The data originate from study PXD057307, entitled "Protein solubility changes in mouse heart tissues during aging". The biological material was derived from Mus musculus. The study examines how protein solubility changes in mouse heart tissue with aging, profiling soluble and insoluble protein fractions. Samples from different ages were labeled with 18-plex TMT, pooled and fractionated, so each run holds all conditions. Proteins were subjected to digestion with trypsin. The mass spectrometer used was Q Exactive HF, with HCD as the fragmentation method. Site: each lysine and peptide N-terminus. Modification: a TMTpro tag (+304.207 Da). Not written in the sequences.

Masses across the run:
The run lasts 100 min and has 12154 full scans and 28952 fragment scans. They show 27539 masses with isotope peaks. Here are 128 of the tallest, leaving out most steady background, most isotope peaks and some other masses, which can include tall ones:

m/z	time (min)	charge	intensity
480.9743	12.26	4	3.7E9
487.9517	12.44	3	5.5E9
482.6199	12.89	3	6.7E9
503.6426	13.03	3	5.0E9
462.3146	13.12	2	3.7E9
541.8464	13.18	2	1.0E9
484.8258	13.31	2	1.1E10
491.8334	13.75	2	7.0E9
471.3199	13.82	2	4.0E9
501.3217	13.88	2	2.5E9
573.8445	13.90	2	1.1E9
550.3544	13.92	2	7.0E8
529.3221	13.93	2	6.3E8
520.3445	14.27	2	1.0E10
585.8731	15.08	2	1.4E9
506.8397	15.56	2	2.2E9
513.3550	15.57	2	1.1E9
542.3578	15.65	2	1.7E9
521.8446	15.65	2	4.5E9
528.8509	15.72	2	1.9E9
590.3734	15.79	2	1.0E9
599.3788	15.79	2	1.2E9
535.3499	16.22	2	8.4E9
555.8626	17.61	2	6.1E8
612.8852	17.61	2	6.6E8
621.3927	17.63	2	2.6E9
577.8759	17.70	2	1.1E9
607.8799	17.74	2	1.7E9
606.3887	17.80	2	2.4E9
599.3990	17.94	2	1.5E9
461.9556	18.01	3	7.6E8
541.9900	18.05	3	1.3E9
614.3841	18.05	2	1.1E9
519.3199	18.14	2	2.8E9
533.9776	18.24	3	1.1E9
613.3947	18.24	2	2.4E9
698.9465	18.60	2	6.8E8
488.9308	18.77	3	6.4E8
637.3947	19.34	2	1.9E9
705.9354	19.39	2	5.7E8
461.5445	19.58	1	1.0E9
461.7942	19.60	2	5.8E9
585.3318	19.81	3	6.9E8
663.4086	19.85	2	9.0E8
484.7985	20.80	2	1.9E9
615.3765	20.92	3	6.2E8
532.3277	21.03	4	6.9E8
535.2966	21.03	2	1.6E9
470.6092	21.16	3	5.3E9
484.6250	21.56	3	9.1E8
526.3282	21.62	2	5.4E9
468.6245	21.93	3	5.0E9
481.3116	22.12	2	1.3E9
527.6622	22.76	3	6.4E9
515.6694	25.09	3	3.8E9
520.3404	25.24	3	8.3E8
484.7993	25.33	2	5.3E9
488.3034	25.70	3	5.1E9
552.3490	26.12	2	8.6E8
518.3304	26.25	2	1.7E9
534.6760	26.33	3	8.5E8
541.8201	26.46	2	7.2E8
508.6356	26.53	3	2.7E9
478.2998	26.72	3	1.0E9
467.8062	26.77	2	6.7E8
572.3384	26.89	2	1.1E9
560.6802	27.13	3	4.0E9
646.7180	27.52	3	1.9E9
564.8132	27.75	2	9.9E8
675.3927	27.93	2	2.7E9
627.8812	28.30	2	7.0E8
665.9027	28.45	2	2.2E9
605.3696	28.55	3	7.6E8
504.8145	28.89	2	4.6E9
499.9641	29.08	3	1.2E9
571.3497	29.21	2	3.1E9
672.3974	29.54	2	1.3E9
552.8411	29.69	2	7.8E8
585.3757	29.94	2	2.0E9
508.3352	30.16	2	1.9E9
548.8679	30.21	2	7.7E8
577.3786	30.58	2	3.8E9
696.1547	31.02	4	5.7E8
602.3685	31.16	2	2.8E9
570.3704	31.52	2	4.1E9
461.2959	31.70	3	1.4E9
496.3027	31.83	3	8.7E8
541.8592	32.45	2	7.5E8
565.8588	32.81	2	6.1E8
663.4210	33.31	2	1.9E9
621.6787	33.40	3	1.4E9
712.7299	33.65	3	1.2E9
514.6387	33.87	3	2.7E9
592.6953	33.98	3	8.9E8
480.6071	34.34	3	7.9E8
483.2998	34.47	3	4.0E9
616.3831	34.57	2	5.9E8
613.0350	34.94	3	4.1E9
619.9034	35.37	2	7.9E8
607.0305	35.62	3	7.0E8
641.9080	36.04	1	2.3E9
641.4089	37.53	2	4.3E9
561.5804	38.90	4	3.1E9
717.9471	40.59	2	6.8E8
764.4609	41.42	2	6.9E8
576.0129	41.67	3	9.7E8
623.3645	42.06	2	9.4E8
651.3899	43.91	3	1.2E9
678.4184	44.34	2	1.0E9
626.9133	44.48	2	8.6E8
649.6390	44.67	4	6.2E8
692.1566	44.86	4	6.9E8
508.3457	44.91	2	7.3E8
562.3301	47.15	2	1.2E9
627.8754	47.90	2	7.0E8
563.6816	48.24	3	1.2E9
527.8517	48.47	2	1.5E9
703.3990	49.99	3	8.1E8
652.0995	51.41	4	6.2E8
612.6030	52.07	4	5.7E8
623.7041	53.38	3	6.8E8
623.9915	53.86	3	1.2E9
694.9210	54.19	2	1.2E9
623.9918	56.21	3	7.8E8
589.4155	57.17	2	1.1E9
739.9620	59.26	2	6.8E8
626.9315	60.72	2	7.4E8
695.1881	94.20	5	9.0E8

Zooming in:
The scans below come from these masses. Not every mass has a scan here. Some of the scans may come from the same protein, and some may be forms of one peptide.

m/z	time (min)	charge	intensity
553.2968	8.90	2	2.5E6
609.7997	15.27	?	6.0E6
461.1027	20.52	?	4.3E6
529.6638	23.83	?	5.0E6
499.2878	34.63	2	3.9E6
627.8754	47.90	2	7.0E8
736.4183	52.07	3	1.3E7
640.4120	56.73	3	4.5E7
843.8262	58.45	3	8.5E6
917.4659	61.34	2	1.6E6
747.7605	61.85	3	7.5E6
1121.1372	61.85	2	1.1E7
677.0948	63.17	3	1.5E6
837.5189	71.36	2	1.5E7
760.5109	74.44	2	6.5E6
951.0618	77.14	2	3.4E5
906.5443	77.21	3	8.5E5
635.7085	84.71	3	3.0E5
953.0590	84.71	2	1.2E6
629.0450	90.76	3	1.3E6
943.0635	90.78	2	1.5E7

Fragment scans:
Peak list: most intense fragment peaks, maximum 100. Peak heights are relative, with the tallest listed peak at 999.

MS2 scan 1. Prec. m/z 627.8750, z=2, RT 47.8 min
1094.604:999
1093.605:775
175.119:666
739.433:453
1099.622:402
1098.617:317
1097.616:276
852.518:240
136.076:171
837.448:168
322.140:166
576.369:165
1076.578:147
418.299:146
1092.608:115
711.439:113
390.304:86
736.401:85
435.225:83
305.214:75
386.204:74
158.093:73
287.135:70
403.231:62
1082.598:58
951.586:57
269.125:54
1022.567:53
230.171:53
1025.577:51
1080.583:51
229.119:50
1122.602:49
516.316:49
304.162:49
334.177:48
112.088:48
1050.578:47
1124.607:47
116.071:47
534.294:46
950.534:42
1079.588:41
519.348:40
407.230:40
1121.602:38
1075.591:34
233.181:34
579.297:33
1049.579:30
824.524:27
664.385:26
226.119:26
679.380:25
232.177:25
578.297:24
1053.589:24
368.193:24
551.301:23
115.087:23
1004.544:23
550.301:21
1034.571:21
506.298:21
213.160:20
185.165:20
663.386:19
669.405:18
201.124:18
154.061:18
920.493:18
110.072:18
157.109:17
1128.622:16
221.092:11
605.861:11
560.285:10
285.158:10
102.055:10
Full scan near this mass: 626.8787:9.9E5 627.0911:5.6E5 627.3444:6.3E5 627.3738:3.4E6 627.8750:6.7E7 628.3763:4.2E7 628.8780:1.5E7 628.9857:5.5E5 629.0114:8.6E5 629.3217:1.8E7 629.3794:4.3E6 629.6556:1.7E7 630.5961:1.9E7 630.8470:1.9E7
Interpreted peaks: y(1)+ at 175.119 | b(4)+ at 739.433 | b(5)+ at 852.518 | immonium Y at 136.076 | y(7)+ at 837.448 | internal TGY at 322.140 | b(3)+ at 576.369 | b(1)+ at 418.299 | a(4)+ at 711.439 | a(1)+ at 390.304 | y(6)+ at 736.401 | internal TGYI at 435.225 | cleaved tag at 305.214 | y(3)-NH3+ at 386.204 | y(1)-NH3+ at 158.093 | y(2)-NH3+ at 287.135 | y(3)+ at 403.231 | b(6)+ at 951.586 | y(4)+ at 516.316 | y(2)+ at 304.162 | internal GYI at 334.177 | immonium R-NH3 at 112.088 | b(2)+ at 519.348 | a(5)+ at 824.524 | y(5)+ at 679.380 | y(1)-H2O+ at 157.109 | immonium E at 102.055
ID: ITGYIVER (very strong)

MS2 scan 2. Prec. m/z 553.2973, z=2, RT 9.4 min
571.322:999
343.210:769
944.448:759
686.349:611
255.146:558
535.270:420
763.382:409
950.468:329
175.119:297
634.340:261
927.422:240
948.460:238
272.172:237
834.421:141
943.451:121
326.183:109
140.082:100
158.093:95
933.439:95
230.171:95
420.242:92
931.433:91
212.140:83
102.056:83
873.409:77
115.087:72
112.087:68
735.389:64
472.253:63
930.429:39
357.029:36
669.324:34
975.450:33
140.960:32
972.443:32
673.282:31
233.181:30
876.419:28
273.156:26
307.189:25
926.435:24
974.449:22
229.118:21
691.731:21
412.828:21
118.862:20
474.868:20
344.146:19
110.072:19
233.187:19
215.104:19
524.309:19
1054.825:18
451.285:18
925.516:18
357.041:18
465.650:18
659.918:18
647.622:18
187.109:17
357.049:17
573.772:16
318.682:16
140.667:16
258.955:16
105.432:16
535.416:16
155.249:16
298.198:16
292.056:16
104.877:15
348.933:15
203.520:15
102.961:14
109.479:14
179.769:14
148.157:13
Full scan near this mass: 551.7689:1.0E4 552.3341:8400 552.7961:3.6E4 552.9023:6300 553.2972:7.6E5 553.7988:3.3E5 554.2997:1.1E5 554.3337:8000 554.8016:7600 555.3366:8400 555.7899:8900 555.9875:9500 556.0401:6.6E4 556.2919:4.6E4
Interpreted peaks: y(5)+ at 571.322 | y(3)+ at 343.210 | y(6)+ at 686.349 | y(2)-NH3+ at 255.146 | b(2)+ at 535.270 | b(4)+ at 763.382 | y(1)+ at 175.119 | b(3)+ at 634.340 | y(2)+ at 272.172 | b(5)+ at 834.421 | y(3)-NH3+ at 326.183 | y(1)-NH3+ at 158.093 | b(1)+ at 420.242 | immonium E at 102.056 | immonium R-NH3 at 112.087 | a(4)+ at 735.389 | y(4)+ at 472.253 | y(6)-NH3+ at 669.324 | internal VE at 229.118 | internal DVE at 344.146 | internal DV at 215.104 | internal DV-CO at 187.109
ID: DDVEAPR (very strong)

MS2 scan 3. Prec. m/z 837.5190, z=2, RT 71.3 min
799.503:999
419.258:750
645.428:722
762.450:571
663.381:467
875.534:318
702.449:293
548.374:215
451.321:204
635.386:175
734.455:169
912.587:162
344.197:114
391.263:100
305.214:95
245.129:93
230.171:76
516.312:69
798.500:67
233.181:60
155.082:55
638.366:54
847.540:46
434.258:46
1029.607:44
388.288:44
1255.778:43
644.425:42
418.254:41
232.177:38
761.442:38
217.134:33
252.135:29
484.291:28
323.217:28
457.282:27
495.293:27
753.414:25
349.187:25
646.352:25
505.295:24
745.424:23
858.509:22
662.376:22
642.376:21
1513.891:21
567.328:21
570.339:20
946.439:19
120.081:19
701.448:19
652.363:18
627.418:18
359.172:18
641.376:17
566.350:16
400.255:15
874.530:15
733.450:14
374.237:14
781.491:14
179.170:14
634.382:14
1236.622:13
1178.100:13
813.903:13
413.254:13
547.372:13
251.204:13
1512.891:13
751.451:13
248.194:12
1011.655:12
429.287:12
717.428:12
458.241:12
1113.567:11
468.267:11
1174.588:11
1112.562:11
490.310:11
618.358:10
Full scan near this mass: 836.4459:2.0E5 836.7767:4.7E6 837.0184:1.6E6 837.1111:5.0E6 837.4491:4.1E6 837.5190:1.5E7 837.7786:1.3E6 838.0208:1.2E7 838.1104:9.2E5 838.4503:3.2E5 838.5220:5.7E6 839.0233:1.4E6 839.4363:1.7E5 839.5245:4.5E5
Interpreted peaks: y(5)+ at 799.503 | b(1)+ at 419.258 | y(3)+ at 645.428 | b(4)+ at 762.450 | b(3)+ at 663.381 | b(5)+ at 875.534 | y(4)+ at 702.449 | y(2)+ at 548.374 | y(1)+ at 451.321 | a(3)+ at 635.386 | a(4)+ at 734.455 | y(6)+ at 912.587 | internal PFV at 344.197 | a(1)+ at 391.263 | cleaved tag at 305.214 | internal PF at 245.129 | b(2)+ at 516.312 | internal PG at 155.082 | a(5)+ at 847.540 | b(7)+ at 1029.607 | y(9)+ at 1255.778 | internal PF-CO at 217.134 | internal PGP at 252.135 | internal PFVL at 457.282 | internal PGPP at 349.187 | b(3)-NH3+ at 646.352 | b(4)-NH3+ at 745.424 | b(5)-NH3+ at 858.509 | immonium F at 120.081 | y(3)-H2O+ at 627.418 | y(5)++ at 400.255 | y(7)+ at 1011.655
ID: NPFVLPGPPK (very strong)

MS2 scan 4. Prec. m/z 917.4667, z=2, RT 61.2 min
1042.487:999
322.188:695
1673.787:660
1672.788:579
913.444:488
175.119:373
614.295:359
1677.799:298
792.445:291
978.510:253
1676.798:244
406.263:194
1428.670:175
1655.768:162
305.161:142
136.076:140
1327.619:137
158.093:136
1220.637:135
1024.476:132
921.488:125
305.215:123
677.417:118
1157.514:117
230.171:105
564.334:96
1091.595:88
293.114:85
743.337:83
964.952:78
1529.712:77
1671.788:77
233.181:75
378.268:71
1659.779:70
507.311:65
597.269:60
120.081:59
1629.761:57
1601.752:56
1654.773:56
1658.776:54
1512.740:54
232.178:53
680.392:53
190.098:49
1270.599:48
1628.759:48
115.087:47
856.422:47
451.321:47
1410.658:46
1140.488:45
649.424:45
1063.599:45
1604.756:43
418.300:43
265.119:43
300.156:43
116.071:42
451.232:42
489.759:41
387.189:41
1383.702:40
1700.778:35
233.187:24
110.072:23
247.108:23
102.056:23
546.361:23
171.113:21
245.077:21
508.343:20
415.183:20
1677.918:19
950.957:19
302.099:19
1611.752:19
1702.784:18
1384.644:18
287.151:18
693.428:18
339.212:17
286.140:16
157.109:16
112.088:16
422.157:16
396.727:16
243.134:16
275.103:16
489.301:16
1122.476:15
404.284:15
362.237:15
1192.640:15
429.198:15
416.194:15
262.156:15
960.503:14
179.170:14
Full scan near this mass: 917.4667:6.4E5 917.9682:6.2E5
Interpreted peaks: y(8)+ at 1042.487 | y(2)+ at 322.188 | y(7)+ at 913.444 | y(1)+ at 175.119 | y(4)+ at 614.295 | b(5)+ at 792.445 | b(7)+ at 978.510 | b(1)+ at 406.263 | y(12)+ at 1428.670 | y(2)-NH3+ at 305.161 | immonium Y at 136.076 | y(11)+ at 1327.619 | y(1)-NH3+ at 158.093 | b(9)+ at 1220.637 | y(8)-H2O+ at 1024.476 | b(6)+ at 921.488 | cleaved tag at 305.215 | b(4)+ at 677.417 | y(9)+ at 1157.514 | b(3)+ at 564.334 | b(8)+ at 1091.595 | internal EY at 293.114 | y(5)+ at 743.337 | a(1)+ at 378.268 | b(2)+ at 507.311 | y(4)-NH3+ at 597.269 | immonium F at 120.081 | b(11)+ at 1512.740 | y(10)+ at 1270.599 | y(6)+ at 856.422 | y(12)-H2O+ at 1410.658 | y(9)-NH3+ at 1140.488 | a(4)+ at 649.424 | a(8)+ at 1063.599 | internal EY-CO at 265.119 | internal EGL at 300.156 | y(3)+ at 451.232 | internal TGLD at 387.189 | b(10)+ at 1383.702 | immonium E at 102.056 | internal GL at 171.113 | internal DE at 245.077 | internal GLDE at 415.183 | internal DEG at 302.099 | internal GLD at 286.140 | y(1)-H2O+ at 157.109 | immonium R-NH3 at 112.088 | internal EYE at 422.157 | internal LE at 243.134 | internal EY-H2O at 275.103 | b(2)-H2O+ at 489.301 | a(9)+ at 1192.640 | internal EGLE at 429.198 | b(7)-H2O+ at 960.503
ID: TTGLDEGLEYEFR (very strong)

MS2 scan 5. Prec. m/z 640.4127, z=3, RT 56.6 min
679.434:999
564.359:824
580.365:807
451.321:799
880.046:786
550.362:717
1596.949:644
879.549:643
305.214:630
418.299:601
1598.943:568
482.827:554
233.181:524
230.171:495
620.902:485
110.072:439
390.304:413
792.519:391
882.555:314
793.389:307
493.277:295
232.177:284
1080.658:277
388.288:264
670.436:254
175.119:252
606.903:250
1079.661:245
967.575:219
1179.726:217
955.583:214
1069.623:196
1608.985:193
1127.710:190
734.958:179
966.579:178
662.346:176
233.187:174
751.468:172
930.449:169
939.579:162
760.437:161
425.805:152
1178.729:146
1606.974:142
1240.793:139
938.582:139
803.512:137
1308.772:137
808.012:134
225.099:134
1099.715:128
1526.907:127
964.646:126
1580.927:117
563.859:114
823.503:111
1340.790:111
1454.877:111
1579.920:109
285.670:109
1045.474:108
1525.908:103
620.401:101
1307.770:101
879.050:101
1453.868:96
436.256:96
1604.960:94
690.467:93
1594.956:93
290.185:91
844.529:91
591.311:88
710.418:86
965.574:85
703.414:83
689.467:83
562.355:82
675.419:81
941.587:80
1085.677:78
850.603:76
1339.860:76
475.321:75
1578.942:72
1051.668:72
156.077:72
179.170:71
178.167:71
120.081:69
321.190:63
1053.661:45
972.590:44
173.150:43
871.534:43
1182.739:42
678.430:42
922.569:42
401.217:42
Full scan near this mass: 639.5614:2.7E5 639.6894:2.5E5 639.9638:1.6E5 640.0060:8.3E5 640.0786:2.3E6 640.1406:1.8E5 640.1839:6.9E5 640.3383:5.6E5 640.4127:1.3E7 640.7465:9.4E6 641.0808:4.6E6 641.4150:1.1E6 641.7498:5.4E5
Interpreted peaks: y(3)+ at 679.434 | b(4)++ at 564.359 | y(2)+ at 580.365 | y(1)+ at 451.321 | cleaved tag at 305.214 | b(1)+ at 418.299 | b(3)++ at 482.827 | b(5)++ at 620.902 | a(1)+ at 390.304 | y(4)+ at 792.519 | b(6)++ at 670.436 | y(5)+ at 955.583 | y(6)+ at 1069.623 | b(4)+ at 1127.710 | b(7)++ at 734.958 | y(7)++ at 751.468 | b(2)++ at 425.805 | b(5)+ at 1240.793 | a(4)+ at 1099.715 | b(3)+ at 964.646 | internal KNYI at 823.503 | internal KNY at 710.418 | y(2)-H2O+ at 562.355 | b(2)+ at 850.603 | b(6)+ at 1339.860
ID: IKNYIVEK (very strong)

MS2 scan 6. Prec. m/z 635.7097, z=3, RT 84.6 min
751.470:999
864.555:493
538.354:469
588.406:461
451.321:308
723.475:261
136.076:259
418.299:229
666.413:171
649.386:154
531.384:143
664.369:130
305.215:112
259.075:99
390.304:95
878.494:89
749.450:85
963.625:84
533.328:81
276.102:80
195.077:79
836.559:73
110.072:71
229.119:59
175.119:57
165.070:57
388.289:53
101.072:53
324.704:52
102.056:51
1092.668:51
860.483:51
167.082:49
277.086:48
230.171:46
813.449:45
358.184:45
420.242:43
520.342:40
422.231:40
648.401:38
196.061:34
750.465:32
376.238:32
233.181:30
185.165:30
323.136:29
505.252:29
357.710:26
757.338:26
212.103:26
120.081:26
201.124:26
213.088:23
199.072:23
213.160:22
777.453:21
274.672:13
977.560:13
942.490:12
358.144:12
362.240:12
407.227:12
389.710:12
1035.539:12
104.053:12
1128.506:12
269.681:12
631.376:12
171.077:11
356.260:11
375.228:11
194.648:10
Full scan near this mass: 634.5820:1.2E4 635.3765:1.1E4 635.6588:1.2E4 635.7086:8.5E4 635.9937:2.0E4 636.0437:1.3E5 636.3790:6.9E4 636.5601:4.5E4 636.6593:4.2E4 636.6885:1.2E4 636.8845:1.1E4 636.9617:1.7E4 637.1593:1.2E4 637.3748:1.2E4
Interpreted peaks: b(4)+ at 751.470 | b(5)+ at 864.555 | y(2)+ at 538.354 | b(3)+ at 588.406 | y(1)+ at 451.321 | a(4)+ at 723.475 | immonium Y at 136.076 | b(1)+ at 418.299 | y(3)+ at 666.413 | y(3)-NH3+ at 649.386 | b(2)+ at 531.384 | cleaved tag at 305.215 | internal EM[+15.9949]-H2O at 259.075 | a(1)+ at 390.304 | y(5)-CH4SO+ at 878.494 | y(4)-CH4SO+ at 749.450 | b(6)+ at 963.625 | internal M[+15.9949]Q at 276.102 | a(5)+ at 836.559 | internal VE at 229.119 | immonium Q at 101.072 | y(3)-H2O++ at 324.704 | immonium E at 102.056 | b(7)+ at 1092.668 | internal EM[+15.9949] at 277.086 | y(4)+ at 813.449 | y(2)-H2O+ at 520.342 | y(3)-H2O+ at 648.401 | internal IV-CO at 185.165 | internal VE-CO at 201.124 | internal IV at 213.160 | y(6)-CH4SO+ at 977.560 | y(5)+ at 942.490 | y(4)++ at 407.227 | immonium M at 104.053 | y(2)++ at 269.681 | y(4)-CH4SO++ at 375.228
ID: ILGYIVEM[+15.9949]QSK (very strong)

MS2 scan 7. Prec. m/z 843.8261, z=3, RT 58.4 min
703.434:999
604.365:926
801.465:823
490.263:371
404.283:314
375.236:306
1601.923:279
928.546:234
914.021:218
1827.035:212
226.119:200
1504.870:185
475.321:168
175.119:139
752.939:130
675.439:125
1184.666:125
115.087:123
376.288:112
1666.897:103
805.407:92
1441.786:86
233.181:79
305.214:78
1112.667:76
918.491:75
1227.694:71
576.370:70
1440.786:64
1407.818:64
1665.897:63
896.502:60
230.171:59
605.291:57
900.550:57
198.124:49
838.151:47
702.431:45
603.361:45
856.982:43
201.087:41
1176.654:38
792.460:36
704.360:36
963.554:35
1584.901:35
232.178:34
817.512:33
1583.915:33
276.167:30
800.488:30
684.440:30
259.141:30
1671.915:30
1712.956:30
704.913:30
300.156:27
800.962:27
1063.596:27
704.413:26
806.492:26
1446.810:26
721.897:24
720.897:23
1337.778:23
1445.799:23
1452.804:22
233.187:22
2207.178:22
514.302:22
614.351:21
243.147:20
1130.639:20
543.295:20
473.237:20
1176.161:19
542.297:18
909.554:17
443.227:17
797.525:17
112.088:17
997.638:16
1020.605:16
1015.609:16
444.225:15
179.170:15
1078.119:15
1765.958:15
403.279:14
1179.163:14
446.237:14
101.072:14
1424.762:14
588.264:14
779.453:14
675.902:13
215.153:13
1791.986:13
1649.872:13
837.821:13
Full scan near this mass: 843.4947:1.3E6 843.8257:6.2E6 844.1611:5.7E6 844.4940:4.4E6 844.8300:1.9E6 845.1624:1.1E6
Interpreted peaks: b(4)+ at 703.434 | b(3)+ at 604.365 | y(12)++ at 801.465 | y(4)+ at 490.263 | b(1)+ at 404.283 | y(3)+ at 375.236 | y(12)+ at 1601.923 | b(6)+ at 928.546 | y(14)++ at 914.021 | y(14)+ at 1827.035 | internal PQ at 226.119 | y(11)+ at 1504.870 | b(2)+ at 475.321 | y(1)+ at 175.119 | y(11)++ at 752.939 | a(4)+ at 675.439 | a(1)+ at 376.288 | y(7)+ at 805.407 | cleaved tag at 305.214 | y(8)+ at 918.491 | a(3)+ at 576.370 | y(10)+ at 1407.818 | y(5)+ at 605.291 | a(6)+ at 900.550 | internal PQ-CO at 198.124 | precursor-NH3+++ at 838.151 | y(13)-NH3++ at 856.982 | internal AE at 201.087 | y(12)-H2O++ at 792.460 | y(6)+ at 704.360 | y(15)++ at 963.554 | y(12)-NH3+ at 1584.901 | y(12)-H2O+ at 1583.915 | y(2)+ at 276.167 | b(5)+ at 800.488 | internal PPGK at 684.440 | y(2)-NH3+ at 259.141 | y(13)-NH3+ at 1712.956 | y(10)++ isotope at 704.913 | internal AEV at 300.156 | y(17)++ at 1063.596 | y(10)++ at 704.413 | b(10)++ at 806.492 | y(4)-NH3+ at 473.237 | internal PQPPGK at 909.554 | internal PPGKI at 797.525 | immonium R-NH3 at 112.088 | b(14)++ at 1020.605 | b(15)++ at 1078.119 | immonium Q at 101.072 | y(5)-NH3+ at 588.264 | y(9)++ at 675.902 | precursor-H2O+++ at 837.821
ID: VAEVPQPPGKITVDDVTR (very strong)

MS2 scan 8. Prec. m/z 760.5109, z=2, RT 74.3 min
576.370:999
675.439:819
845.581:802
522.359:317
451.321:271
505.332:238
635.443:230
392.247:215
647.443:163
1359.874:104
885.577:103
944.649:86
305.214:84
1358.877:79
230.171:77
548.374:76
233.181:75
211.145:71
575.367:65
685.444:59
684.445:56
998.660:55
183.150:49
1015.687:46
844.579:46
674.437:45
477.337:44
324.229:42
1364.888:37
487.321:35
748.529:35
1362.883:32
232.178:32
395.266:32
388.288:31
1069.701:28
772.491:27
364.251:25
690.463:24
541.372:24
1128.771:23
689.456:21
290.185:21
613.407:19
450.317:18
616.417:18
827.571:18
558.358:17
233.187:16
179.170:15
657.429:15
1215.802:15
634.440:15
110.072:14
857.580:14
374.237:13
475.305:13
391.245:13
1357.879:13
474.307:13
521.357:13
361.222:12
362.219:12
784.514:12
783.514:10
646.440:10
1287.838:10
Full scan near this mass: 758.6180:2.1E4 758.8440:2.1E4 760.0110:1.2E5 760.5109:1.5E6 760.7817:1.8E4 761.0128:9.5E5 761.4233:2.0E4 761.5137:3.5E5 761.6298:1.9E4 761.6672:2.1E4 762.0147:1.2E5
Interpreted peaks: b(3)+ at 576.370 | b(4)+ at 675.439 | y(5)+ at 845.581 | y(2)+ at 522.359 | y(1)+ at 451.321 | b(2)+ at 505.332 | y(3)+ at 635.443 | b(1)+ at 392.247 | a(4)+ at 647.443 | b(6)+ at 885.577 | y(6)+ at 944.649 | cleaved tag at 305.214 | a(3)+ at 548.374 | internal PI at 211.145 | b(7)+ at 998.660 | internal PI-CO at 183.150 | y(7)+ at 1015.687 | a(2)+ at 477.337 | internal PII at 324.229 | b(2)-H2O+ at 487.321 | y(4)+ at 748.529 | internal PIIA at 395.266 | b(8)+ at 1069.701 | b(5)+ at 772.491 | a(1)+ at 364.251 | y(8)+ at 1128.771 | b(3)-H2O+ at 558.358 | b(4)-H2O+ at 657.429 | a(6)+ at 857.580
ID: SLAVPIIAK (very strong)

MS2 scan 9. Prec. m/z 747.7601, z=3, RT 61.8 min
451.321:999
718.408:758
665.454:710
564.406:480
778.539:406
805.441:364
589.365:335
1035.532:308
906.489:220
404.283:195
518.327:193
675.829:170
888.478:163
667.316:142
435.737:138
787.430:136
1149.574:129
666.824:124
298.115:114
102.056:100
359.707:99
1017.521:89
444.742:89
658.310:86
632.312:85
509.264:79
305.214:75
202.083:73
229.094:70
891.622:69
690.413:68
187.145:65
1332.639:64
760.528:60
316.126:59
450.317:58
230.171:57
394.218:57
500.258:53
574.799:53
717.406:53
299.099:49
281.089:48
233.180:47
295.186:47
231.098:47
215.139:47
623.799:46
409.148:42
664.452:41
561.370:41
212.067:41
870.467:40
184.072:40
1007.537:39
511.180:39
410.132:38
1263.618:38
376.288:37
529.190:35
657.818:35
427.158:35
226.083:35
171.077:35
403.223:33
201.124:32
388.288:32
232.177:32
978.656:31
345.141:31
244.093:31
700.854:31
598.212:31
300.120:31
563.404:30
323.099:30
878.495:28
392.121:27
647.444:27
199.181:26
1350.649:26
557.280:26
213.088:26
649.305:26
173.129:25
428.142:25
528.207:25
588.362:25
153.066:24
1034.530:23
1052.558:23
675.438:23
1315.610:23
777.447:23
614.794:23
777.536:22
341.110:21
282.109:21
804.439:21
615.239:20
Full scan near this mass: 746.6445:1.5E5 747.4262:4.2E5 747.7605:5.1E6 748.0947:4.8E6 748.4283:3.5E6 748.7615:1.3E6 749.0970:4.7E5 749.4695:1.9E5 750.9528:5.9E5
Interpreted peaks: y(1)+ at 451.321 | b(4)+ at 718.408 | y(3)+ at 665.454 | y(2)+ at 564.406 | y(4)+ at 778.539 | b(5)+ at 805.441 | b(3)+ at 589.365 | b(7)+ at 1035.532 | b(6)+ at 906.489 | b(1)+ at 404.283 | b(2)+ at 518.327 | b(6)-H2O+ at 888.478 | b(5)-H2O+ at 787.430 | b(8)+ at 1149.574 | internal NNS-H2O at 298.115 | immonium E at 102.056 | b(7)-H2O+ at 1017.521 | cleaved tag at 305.214 | internal NS at 202.083 | internal NN at 229.094 | y(5)+ at 891.622 | a(4)+ at 690.413 | internal LT-CO at 187.145 | b(10)-H2O+ at 1332.639 | y(4)-H2O+ at 760.528 | internal NNS at 316.126 | internal TE at 231.098 | internal LT at 215.139 | a(3)+ at 561.370 | internal NS-H2O at 184.072 | a(7)+ at 1007.537 | b(9)+ at 1263.618 | a(1)+ at 376.288 | internal EN-H2O at 226.083 | internal SL at 201.124 | y(6)+ at 978.656 | internal TEN at 345.141 | internal EN at 244.093 | a(6)+ at 878.495 | y(3)-H2O+ at 647.444 | b(10)+ at 1350.649 | internal TE-H2O at 213.088 | internal SL-CO at 173.129 | a(5)+ at 777.447
ID: VNAESTENNSLLTIK (very strong)

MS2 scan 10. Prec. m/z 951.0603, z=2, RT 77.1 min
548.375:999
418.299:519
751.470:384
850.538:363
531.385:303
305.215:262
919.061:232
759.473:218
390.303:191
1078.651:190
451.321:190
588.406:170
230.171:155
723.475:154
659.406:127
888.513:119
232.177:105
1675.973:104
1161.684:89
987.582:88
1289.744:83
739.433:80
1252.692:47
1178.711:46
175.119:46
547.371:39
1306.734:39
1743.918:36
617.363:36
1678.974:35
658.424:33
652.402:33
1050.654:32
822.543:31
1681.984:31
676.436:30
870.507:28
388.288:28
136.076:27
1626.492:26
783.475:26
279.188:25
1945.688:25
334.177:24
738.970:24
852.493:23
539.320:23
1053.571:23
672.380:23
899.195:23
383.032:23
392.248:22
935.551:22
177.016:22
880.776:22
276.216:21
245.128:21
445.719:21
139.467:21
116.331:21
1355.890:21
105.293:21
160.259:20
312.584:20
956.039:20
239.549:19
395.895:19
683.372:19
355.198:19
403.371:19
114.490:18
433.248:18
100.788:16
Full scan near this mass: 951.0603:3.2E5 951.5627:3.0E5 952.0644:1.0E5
Interpreted peaks: y(2)+ at 548.375 | b(1)+ at 418.299 | b(4)+ at 751.470 | b(5)+ at 850.538 | b(2)+ at 531.385 | cleaved tag at 305.215 | precursor-CH4SO++ at 919.061 | y(4)-CH4SO+ at 759.473 | a(1)+ at 390.303 | b(7)+ at 1078.651 | y(1)+ at 451.321 | b(3)+ at 588.406 | a(4)+ at 723.475 | y(3)-NH3+ at 659.406 | y(5)-CH4SO+ at 888.513 | b(8)-CH4SO+ at 1161.684 | y(6)-CH4SO+ at 987.582 | b(9)-CH4SO+ at 1289.744 | y(9)-CH4SO+ at 1306.734 | y(3)-H2O+ at 658.424 | a(7)+ at 1050.654 | a(5)+ at 822.543 | y(3)+ at 676.436 | immonium Y at 136.076 | internal LGY at 334.177 | internal LGYV at 433.248
ID: ILGYVVEM[+15.9949]QPK (very strong)

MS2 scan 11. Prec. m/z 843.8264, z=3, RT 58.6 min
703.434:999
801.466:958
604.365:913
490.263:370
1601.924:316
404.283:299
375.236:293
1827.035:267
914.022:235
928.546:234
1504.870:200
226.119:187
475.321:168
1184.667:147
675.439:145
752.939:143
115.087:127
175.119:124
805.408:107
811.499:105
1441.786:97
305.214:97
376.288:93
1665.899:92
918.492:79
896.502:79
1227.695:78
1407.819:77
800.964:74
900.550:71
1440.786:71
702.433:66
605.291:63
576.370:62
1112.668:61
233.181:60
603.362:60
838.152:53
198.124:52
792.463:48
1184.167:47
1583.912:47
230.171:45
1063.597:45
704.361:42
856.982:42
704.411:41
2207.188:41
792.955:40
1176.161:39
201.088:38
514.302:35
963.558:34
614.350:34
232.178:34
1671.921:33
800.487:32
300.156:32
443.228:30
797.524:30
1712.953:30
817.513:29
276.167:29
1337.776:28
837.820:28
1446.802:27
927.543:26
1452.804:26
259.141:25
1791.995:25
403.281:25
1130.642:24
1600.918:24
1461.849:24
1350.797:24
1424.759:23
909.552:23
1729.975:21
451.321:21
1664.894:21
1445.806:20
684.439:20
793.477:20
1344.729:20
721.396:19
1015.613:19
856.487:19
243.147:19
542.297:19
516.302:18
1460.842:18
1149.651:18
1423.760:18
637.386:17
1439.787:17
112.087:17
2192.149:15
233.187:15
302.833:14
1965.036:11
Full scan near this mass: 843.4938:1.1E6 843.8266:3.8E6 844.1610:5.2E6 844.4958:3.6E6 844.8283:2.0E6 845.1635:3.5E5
Same precursor as scan 7 and at about the same time. Shared peaks include scan 7's y(11)+, y(11)++, y(12)+, y(12)++, y(14)+, y(14)++, y(15)++ and y(17)++.
Interpreted peaks: b(4)+ at 703.434 | y(12)++ at 801.466 | b(3)+ at 604.365 | y(4)+ at 490.263 | y(12)+ at 1601.924 | b(1)+ at 404.283 | y(3)+ at 375.236 | y(14)+ at 1827.035 | y(14)++ at 914.022 | b(6)+ at 928.546 | y(11)+ at 1504.870 | internal PQ at 226.119 | b(2)+ at 475.321 | a(4)+ at 675.439 | y(11)++ at 752.939 | y(1)+ at 175.119 | y(7)+ at 805.408 | cleaved tag at 305.214 | a(1)+ at 376.288 | y(8)+ at 918.492 | y(10)+ at 1407.819 | a(6)+ at 900.550 | y(5)+ at 605.291 | a(3)+ at 576.370 | precursor-NH3+++ at 838.152 | internal PQ-CO at 198.124 | y(12)-H2O++ at 792.463 | y(12)-H2O+ at 1583.912 | y(17)++ at 1063.597 | y(6)+ at 704.361 | y(13)-NH3++ at 856.982 | y(10)++ at 704.411 | y(12)-NH3++ at 792.955 | internal AE at 201.088 | y(15)++ at 963.558 | b(5)+ at 800.487 | internal AEV at 300.156 | internal PPGKI at 797.524 | y(13)-NH3+ at 1712.953 | y(2)+ at 276.167 | precursor-H2O+++ at 837.820 | y(2)-NH3+ at 259.141 | y(9)+ at 1350.797 | internal PQPPGK at 909.552 | y(13)+ at 1729.975 | internal PPGK at 684.439 | y(13)-H2O++ at 856.487 | immonium R-NH3 at 112.087
ID: VAEVPQPPGKITVDDVTR (very strong)

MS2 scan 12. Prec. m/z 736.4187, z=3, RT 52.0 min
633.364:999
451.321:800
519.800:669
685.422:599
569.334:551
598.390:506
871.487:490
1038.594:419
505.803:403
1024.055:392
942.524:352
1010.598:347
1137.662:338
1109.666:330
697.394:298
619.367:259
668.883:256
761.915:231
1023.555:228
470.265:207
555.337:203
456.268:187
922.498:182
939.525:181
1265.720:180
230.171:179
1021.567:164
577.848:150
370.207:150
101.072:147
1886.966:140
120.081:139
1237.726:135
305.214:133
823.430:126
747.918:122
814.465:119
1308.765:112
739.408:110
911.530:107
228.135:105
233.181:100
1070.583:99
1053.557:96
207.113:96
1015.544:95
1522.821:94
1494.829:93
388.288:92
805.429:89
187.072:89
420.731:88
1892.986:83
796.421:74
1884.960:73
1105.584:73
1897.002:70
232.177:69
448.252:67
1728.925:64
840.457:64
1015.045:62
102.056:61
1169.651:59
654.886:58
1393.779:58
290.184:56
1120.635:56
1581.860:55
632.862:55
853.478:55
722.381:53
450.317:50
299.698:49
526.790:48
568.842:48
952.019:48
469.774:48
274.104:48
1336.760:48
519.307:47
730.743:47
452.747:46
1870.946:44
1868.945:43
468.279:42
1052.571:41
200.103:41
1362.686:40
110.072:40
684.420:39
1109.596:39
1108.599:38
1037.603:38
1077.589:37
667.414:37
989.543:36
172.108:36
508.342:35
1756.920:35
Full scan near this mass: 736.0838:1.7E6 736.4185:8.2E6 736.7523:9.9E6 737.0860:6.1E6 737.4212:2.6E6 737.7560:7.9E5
Interpreted peaks: b(8)++ at 633.364 | y(1)+ at 451.321 | b(6)++ at 519.800 | y(3)+ at 685.422 | b(7)++ at 569.334 | y(2)+ at 598.390 | y(5)+ at 871.487 | b(6)+ at 1038.594 | y(6)+ at 942.524 | a(6)+ at 1010.598 | b(7)+ at 1137.662 | a(7)+ at 1109.666 | b(10)++ at 697.394 | b(9)++ at 668.883 | b(11)++ at 761.915 | b(5)++ at 470.265 | b(5)-NH3+ at 922.498 | b(5)+ at 939.525 | b(8)+ at 1265.720 | b(6)-NH3+ at 1021.567 | b(3)++ at 370.207 | immonium Q at 101.072 | immonium F at 120.081 | a(8)+ at 1237.726 | cleaved tag at 305.214 | b(4)-NH3+ at 823.430 | y(4)+ at 814.465 | a(9)+ at 1308.765 | b(3)+ at 739.408 | a(5)+ at 911.530 | internal VQ at 228.135 | y(7)+ at 1070.583 | y(7)-NH3+ at 1053.557 | b(11)+ at 1522.821 | a(11)+ at 1494.829 | b(12)++ at 805.429 | internal GE at 187.072 | b(4)++ at 420.731 | b(12)-H2O++ at 796.421 | a(13)+ at 1728.925 | b(4)+ at 840.457 | immonium E at 102.056 | y(8)+ at 1169.651 | b(10)+ at 1393.779 | b(7)-NH3+ at 1120.635 | y(5)-H2O+ at 853.478 | b(3)-NH3+ at 722.381 | y(2)++ at 299.698 | y(7)-H2O++ at 526.790 | internal GES at 274.104 | b(9)+ at 1336.760 | precursor-NH3+++ at 730.743 | b(1)+ at 468.279 | y(7)-H2O+ at 1052.571 | internal QA at 200.103 | y(3)-H2O+ at 667.414 | internal QA-CO at 172.108 | b(13)+ at 1756.920
ID: YRDTVVVQAGESFK (very strong)

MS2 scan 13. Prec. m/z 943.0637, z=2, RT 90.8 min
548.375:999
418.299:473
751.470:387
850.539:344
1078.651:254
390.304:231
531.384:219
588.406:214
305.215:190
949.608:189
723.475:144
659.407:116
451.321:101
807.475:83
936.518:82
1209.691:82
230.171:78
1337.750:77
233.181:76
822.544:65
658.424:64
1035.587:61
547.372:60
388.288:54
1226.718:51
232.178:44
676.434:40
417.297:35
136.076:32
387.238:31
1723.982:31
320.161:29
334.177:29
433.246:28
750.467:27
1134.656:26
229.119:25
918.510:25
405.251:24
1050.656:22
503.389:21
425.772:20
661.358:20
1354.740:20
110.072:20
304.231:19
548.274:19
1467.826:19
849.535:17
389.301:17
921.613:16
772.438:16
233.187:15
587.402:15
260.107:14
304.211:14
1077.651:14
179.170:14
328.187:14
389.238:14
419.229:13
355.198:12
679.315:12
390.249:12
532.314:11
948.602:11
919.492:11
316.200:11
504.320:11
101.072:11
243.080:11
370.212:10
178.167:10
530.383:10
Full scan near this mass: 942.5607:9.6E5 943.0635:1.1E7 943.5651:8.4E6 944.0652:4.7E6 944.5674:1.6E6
Relative to scan 10, this peptide measures about 15.99 Da lighter. Shared peaks include that scan's b(2)+, b(3)+, b(4)+, b(5)+, b(7)+, y(1)+, y(2)+ and y(3)+.
Interpreted peaks: y(2)+ at 548.375 | b(1)+ at 418.299 | b(4)+ at 751.470 | b(5)+ at 850.539 | b(7)+ at 1078.651 | a(1)+ at 390.304 | b(2)+ at 531.384 | b(3)+ at 588.406 | cleaved tag at 305.215 | b(6)+ at 949.608 | a(4)+ at 723.475 | y(3)-NH3+ at 659.407 | y(1)+ at 451.321 | y(4)+ at 807.475 | y(5)+ at 936.518 | b(8)+ at 1209.691 | b(9)+ at 1337.750 | a(5)+ at 822.544 | y(3)-H2O+ at 658.424 | y(6)+ at 1035.587 | y(3)+ at 676.434 | immonium Y at 136.076 | internal GYV at 320.161 | internal LGY at 334.177 | internal LGYV at 433.246 | y(7)+ at 1134.656 | internal VE at 229.119 | y(5)-H2O+ at 918.510 | a(7)+ at 1050.656 | a(2)+ at 503.389 | y(9)+ at 1354.740 | y(10)+ at 1467.826 | a(6)+ at 921.613 | internal MQ at 260.107 | internal VVE at 328.187 | internal GYVV at 419.229 | y(5)-NH3+ at 919.492 | immonium Q at 101.072
ID: ILGYVVEMQPK (very strong)

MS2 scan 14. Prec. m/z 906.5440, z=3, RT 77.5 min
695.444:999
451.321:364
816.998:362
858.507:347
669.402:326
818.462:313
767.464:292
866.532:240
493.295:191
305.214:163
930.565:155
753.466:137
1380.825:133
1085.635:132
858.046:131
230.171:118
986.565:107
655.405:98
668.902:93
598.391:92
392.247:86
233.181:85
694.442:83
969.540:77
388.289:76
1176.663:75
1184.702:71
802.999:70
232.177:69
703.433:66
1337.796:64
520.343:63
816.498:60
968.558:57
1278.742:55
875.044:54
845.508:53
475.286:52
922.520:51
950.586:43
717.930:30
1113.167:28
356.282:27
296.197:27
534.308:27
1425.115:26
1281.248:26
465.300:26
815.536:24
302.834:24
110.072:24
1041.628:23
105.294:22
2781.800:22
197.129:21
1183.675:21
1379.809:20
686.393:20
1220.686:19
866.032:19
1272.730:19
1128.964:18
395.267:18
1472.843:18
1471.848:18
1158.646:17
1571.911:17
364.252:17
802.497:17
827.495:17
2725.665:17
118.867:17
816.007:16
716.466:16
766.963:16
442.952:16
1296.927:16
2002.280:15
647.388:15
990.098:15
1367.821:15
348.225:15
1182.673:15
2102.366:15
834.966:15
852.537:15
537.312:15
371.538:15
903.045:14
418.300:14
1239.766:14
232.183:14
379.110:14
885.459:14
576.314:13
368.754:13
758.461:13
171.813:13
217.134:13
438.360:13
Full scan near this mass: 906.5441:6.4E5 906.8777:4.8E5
Interpreted peaks: y(3)+ at 695.444 | y(1)+ at 451.321 | b(10)++ at 816.998 | y(4)+ at 858.507 | b(7)++ at 669.402 | b(5)+ at 818.462 | b(9)++ at 767.464 | b(11)++ at 866.532 | b(2)+ at 493.295 | cleaved tag at 305.214 | b(12)++ at 930.565 | y(9)+ at 1380.825 | y(6)+ at 1085.635 | y(5)+ at 986.565 | y(2)+ at 598.391 | b(1)+ at 392.247 | y(5)-NH3+ at 969.540 | y(7)+ at 1184.702 | b(4)+ at 703.433 | b(7)+ at 1337.796 | internal SK at 520.343 | internal PLDSK at 845.508 | b(2)-H2O+ at 475.286 | y(11)++ at 950.586 | b(8)++ at 717.930 | y(14)++ at 1113.167 | internal PVV at 296.197 | a(2)+ at 465.300 | internal PV at 197.129 | internal PVVVQY at 686.393 | internal PVVV at 395.267 | a(1)+ at 364.252 | internal SKPV at 716.466 | y(3)++ at 348.225 | b(9)-H2O++ at 758.461
ID: STPLDSKPVVVQYPFK (very strong)

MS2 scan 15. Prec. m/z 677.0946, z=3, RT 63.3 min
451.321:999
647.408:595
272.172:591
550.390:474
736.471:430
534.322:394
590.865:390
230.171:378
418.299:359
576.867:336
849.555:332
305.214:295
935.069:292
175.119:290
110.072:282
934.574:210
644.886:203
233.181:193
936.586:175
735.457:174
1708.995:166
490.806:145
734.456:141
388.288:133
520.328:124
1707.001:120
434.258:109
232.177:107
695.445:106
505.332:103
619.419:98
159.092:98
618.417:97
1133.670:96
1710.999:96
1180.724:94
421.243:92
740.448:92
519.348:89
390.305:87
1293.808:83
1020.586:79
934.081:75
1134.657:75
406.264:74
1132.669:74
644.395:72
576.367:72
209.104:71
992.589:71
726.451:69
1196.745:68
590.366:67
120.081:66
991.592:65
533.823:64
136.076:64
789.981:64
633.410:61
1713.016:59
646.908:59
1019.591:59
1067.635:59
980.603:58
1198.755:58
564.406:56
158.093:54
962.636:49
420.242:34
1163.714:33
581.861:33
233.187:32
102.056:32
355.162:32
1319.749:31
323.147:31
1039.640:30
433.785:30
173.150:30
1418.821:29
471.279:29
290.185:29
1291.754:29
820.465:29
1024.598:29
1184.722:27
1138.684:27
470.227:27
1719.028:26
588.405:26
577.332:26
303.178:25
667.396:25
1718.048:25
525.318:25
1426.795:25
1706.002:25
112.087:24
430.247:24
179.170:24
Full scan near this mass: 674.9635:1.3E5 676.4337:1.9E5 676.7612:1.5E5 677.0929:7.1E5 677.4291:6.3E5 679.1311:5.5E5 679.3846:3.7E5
Interpreted peaks: y(1)+ at 451.321 | b(6)++ at 647.408 | y(2)+ at 550.390 | y(3)+ at 736.471 | b(4)++ at 534.322 | b(5)++ at 590.865 | y(4)+ at 849.555 | cleaved tag at 305.214 | b(3)++ at 490.806 | b(1)+ at 434.258 | immonium W at 159.092 | b(5)+ at 1180.724 | b(7)++ at 740.448 | b(6)+ at 1293.808 | a(1)+ at 406.264 | b(8)++ at 789.981 | b(4)+ at 1067.635 | b(3)+ at 980.603 | y(5)+ at 962.636 | y(7)+ at 1163.714 | b(5)-H2O++ at 581.861 | immonium E at 102.056 | a(4)+ at 1039.640 | b(2)++ at 433.785 | b(4)-H2O++ at 525.318
ID: EKNSILWVK (very strong)

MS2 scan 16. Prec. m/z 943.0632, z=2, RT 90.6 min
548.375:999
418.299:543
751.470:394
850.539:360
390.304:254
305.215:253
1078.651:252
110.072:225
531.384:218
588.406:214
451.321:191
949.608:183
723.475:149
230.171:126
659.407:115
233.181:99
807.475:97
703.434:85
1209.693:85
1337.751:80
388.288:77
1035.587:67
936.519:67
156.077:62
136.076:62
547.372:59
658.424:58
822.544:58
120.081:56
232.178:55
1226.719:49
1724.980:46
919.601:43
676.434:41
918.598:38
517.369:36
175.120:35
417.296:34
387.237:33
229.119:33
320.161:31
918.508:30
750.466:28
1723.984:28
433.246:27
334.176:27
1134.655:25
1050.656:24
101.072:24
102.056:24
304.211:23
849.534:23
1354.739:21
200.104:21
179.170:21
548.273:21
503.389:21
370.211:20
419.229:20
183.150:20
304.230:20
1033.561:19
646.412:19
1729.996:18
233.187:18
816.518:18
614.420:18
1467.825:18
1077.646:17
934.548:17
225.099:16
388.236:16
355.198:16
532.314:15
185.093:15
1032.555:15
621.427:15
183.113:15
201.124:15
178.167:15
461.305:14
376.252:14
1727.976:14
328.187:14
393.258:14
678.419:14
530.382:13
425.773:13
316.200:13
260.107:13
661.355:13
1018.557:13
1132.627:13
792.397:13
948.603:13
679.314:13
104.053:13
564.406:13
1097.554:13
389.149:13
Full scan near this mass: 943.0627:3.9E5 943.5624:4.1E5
Same precursor as scan 13 and at about the same time. The peaks in common include that scan's y(2)+, y(3)+, y(4)+, y(5)+, y(6)+, y(7)+, y(9)+ and y(10)+.
Interpreted peaks: y(2)+ at 548.375 | b(1)+ at 418.299 | b(4)+ at 751.470 | b(5)+ at 850.539 | a(1)+ at 390.304 | cleaved tag at 305.215 | b(7)+ at 1078.651 | b(2)+ at 531.384 | b(3)+ at 588.406 | y(1)+ at 451.321 | b(6)+ at 949.608 | a(4)+ at 723.475 | y(3)-NH3+ at 659.407 | y(4)+ at 807.475 | b(8)+ at 1209.693 | b(9)+ at 1337.751 | y(6)+ at 1035.587 | y(5)+ at 936.519 | immonium Y at 136.076 | y(3)-H2O+ at 658.424 | a(5)+ at 822.544 | y(3)+ at 676.434 | internal VE at 229.119 | internal GYV at 320.161 | y(5)-H2O+ at 918.508 | internal LGYV at 433.246 | internal LGY at 334.176 | y(7)+ at 1134.655 | a(7)+ at 1050.656 | immonium Q at 101.072 | immonium E at 102.056 | y(9)+ at 1354.739 | a(2)+ at 503.389 | internal GYVV at 419.229 | y(10)+ at 1467.825 | precursor-NH3++ at 934.548 | internal VE-CO at 201.124 | internal VVE at 328.187 | internal MQ at 260.107 | y(6)-NH3+ at 1018.557 | immonium M at 104.053 | internal EMQ at 389.149
ID: ILGYVVEMQPK (very strong)

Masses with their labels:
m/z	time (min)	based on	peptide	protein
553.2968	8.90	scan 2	DDVEAPR	Ttn
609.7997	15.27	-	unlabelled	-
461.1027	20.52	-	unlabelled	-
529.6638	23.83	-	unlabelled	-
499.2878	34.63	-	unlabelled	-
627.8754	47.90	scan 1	ITGYIVER	Ttn
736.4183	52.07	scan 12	YRDTVVVQAGESFK	Ttn
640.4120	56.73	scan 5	IKNYIVEK	Ttn
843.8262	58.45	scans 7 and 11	VAEVPQPPGKITVDDVTR	Ttn
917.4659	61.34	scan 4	TTGLDEGLEYEFR	Ttn
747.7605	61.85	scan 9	VNAESTENNSLLTIK	Ttn
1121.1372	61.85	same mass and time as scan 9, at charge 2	VNAESTENNSLLTIK	Ttn
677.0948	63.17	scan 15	EKNSILWVK	Ttn
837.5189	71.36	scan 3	NPFVLPGPPK	Ttn
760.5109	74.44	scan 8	SLAVPIIAK	Ttn
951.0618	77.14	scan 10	ILGYVVEM[+15.9949]QPK	Ttn
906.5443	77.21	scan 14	STPLDSKPVVVQYPFK	Ttn
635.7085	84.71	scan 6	ILGYIVEM[+15.9949]QSK	Ttn
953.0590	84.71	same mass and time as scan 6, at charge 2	ILGYIVEM[+15.9949]QSK	Ttn
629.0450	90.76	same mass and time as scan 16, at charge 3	ILGYVVEMQPK	Ttn
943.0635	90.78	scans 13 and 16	ILGYVVEMQPK	Ttn

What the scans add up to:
- Scans 1, 2, 3, 4, 5, 6, 7, 8, 9, 10, 11, 12, 13, 14, 15 and 16: 13 peptides of Titin (Ttn, A2ASS6). These scans cover residues 23772-23779, 23869-23879, 23983-23997, 24338-24351, 24916-24933, 25005-25013, 25603-25612, 26033-26043, 26277-26292, 26334-26342, 26355-26367, 27505-27512 and 27571-27577 of its 35213 residues.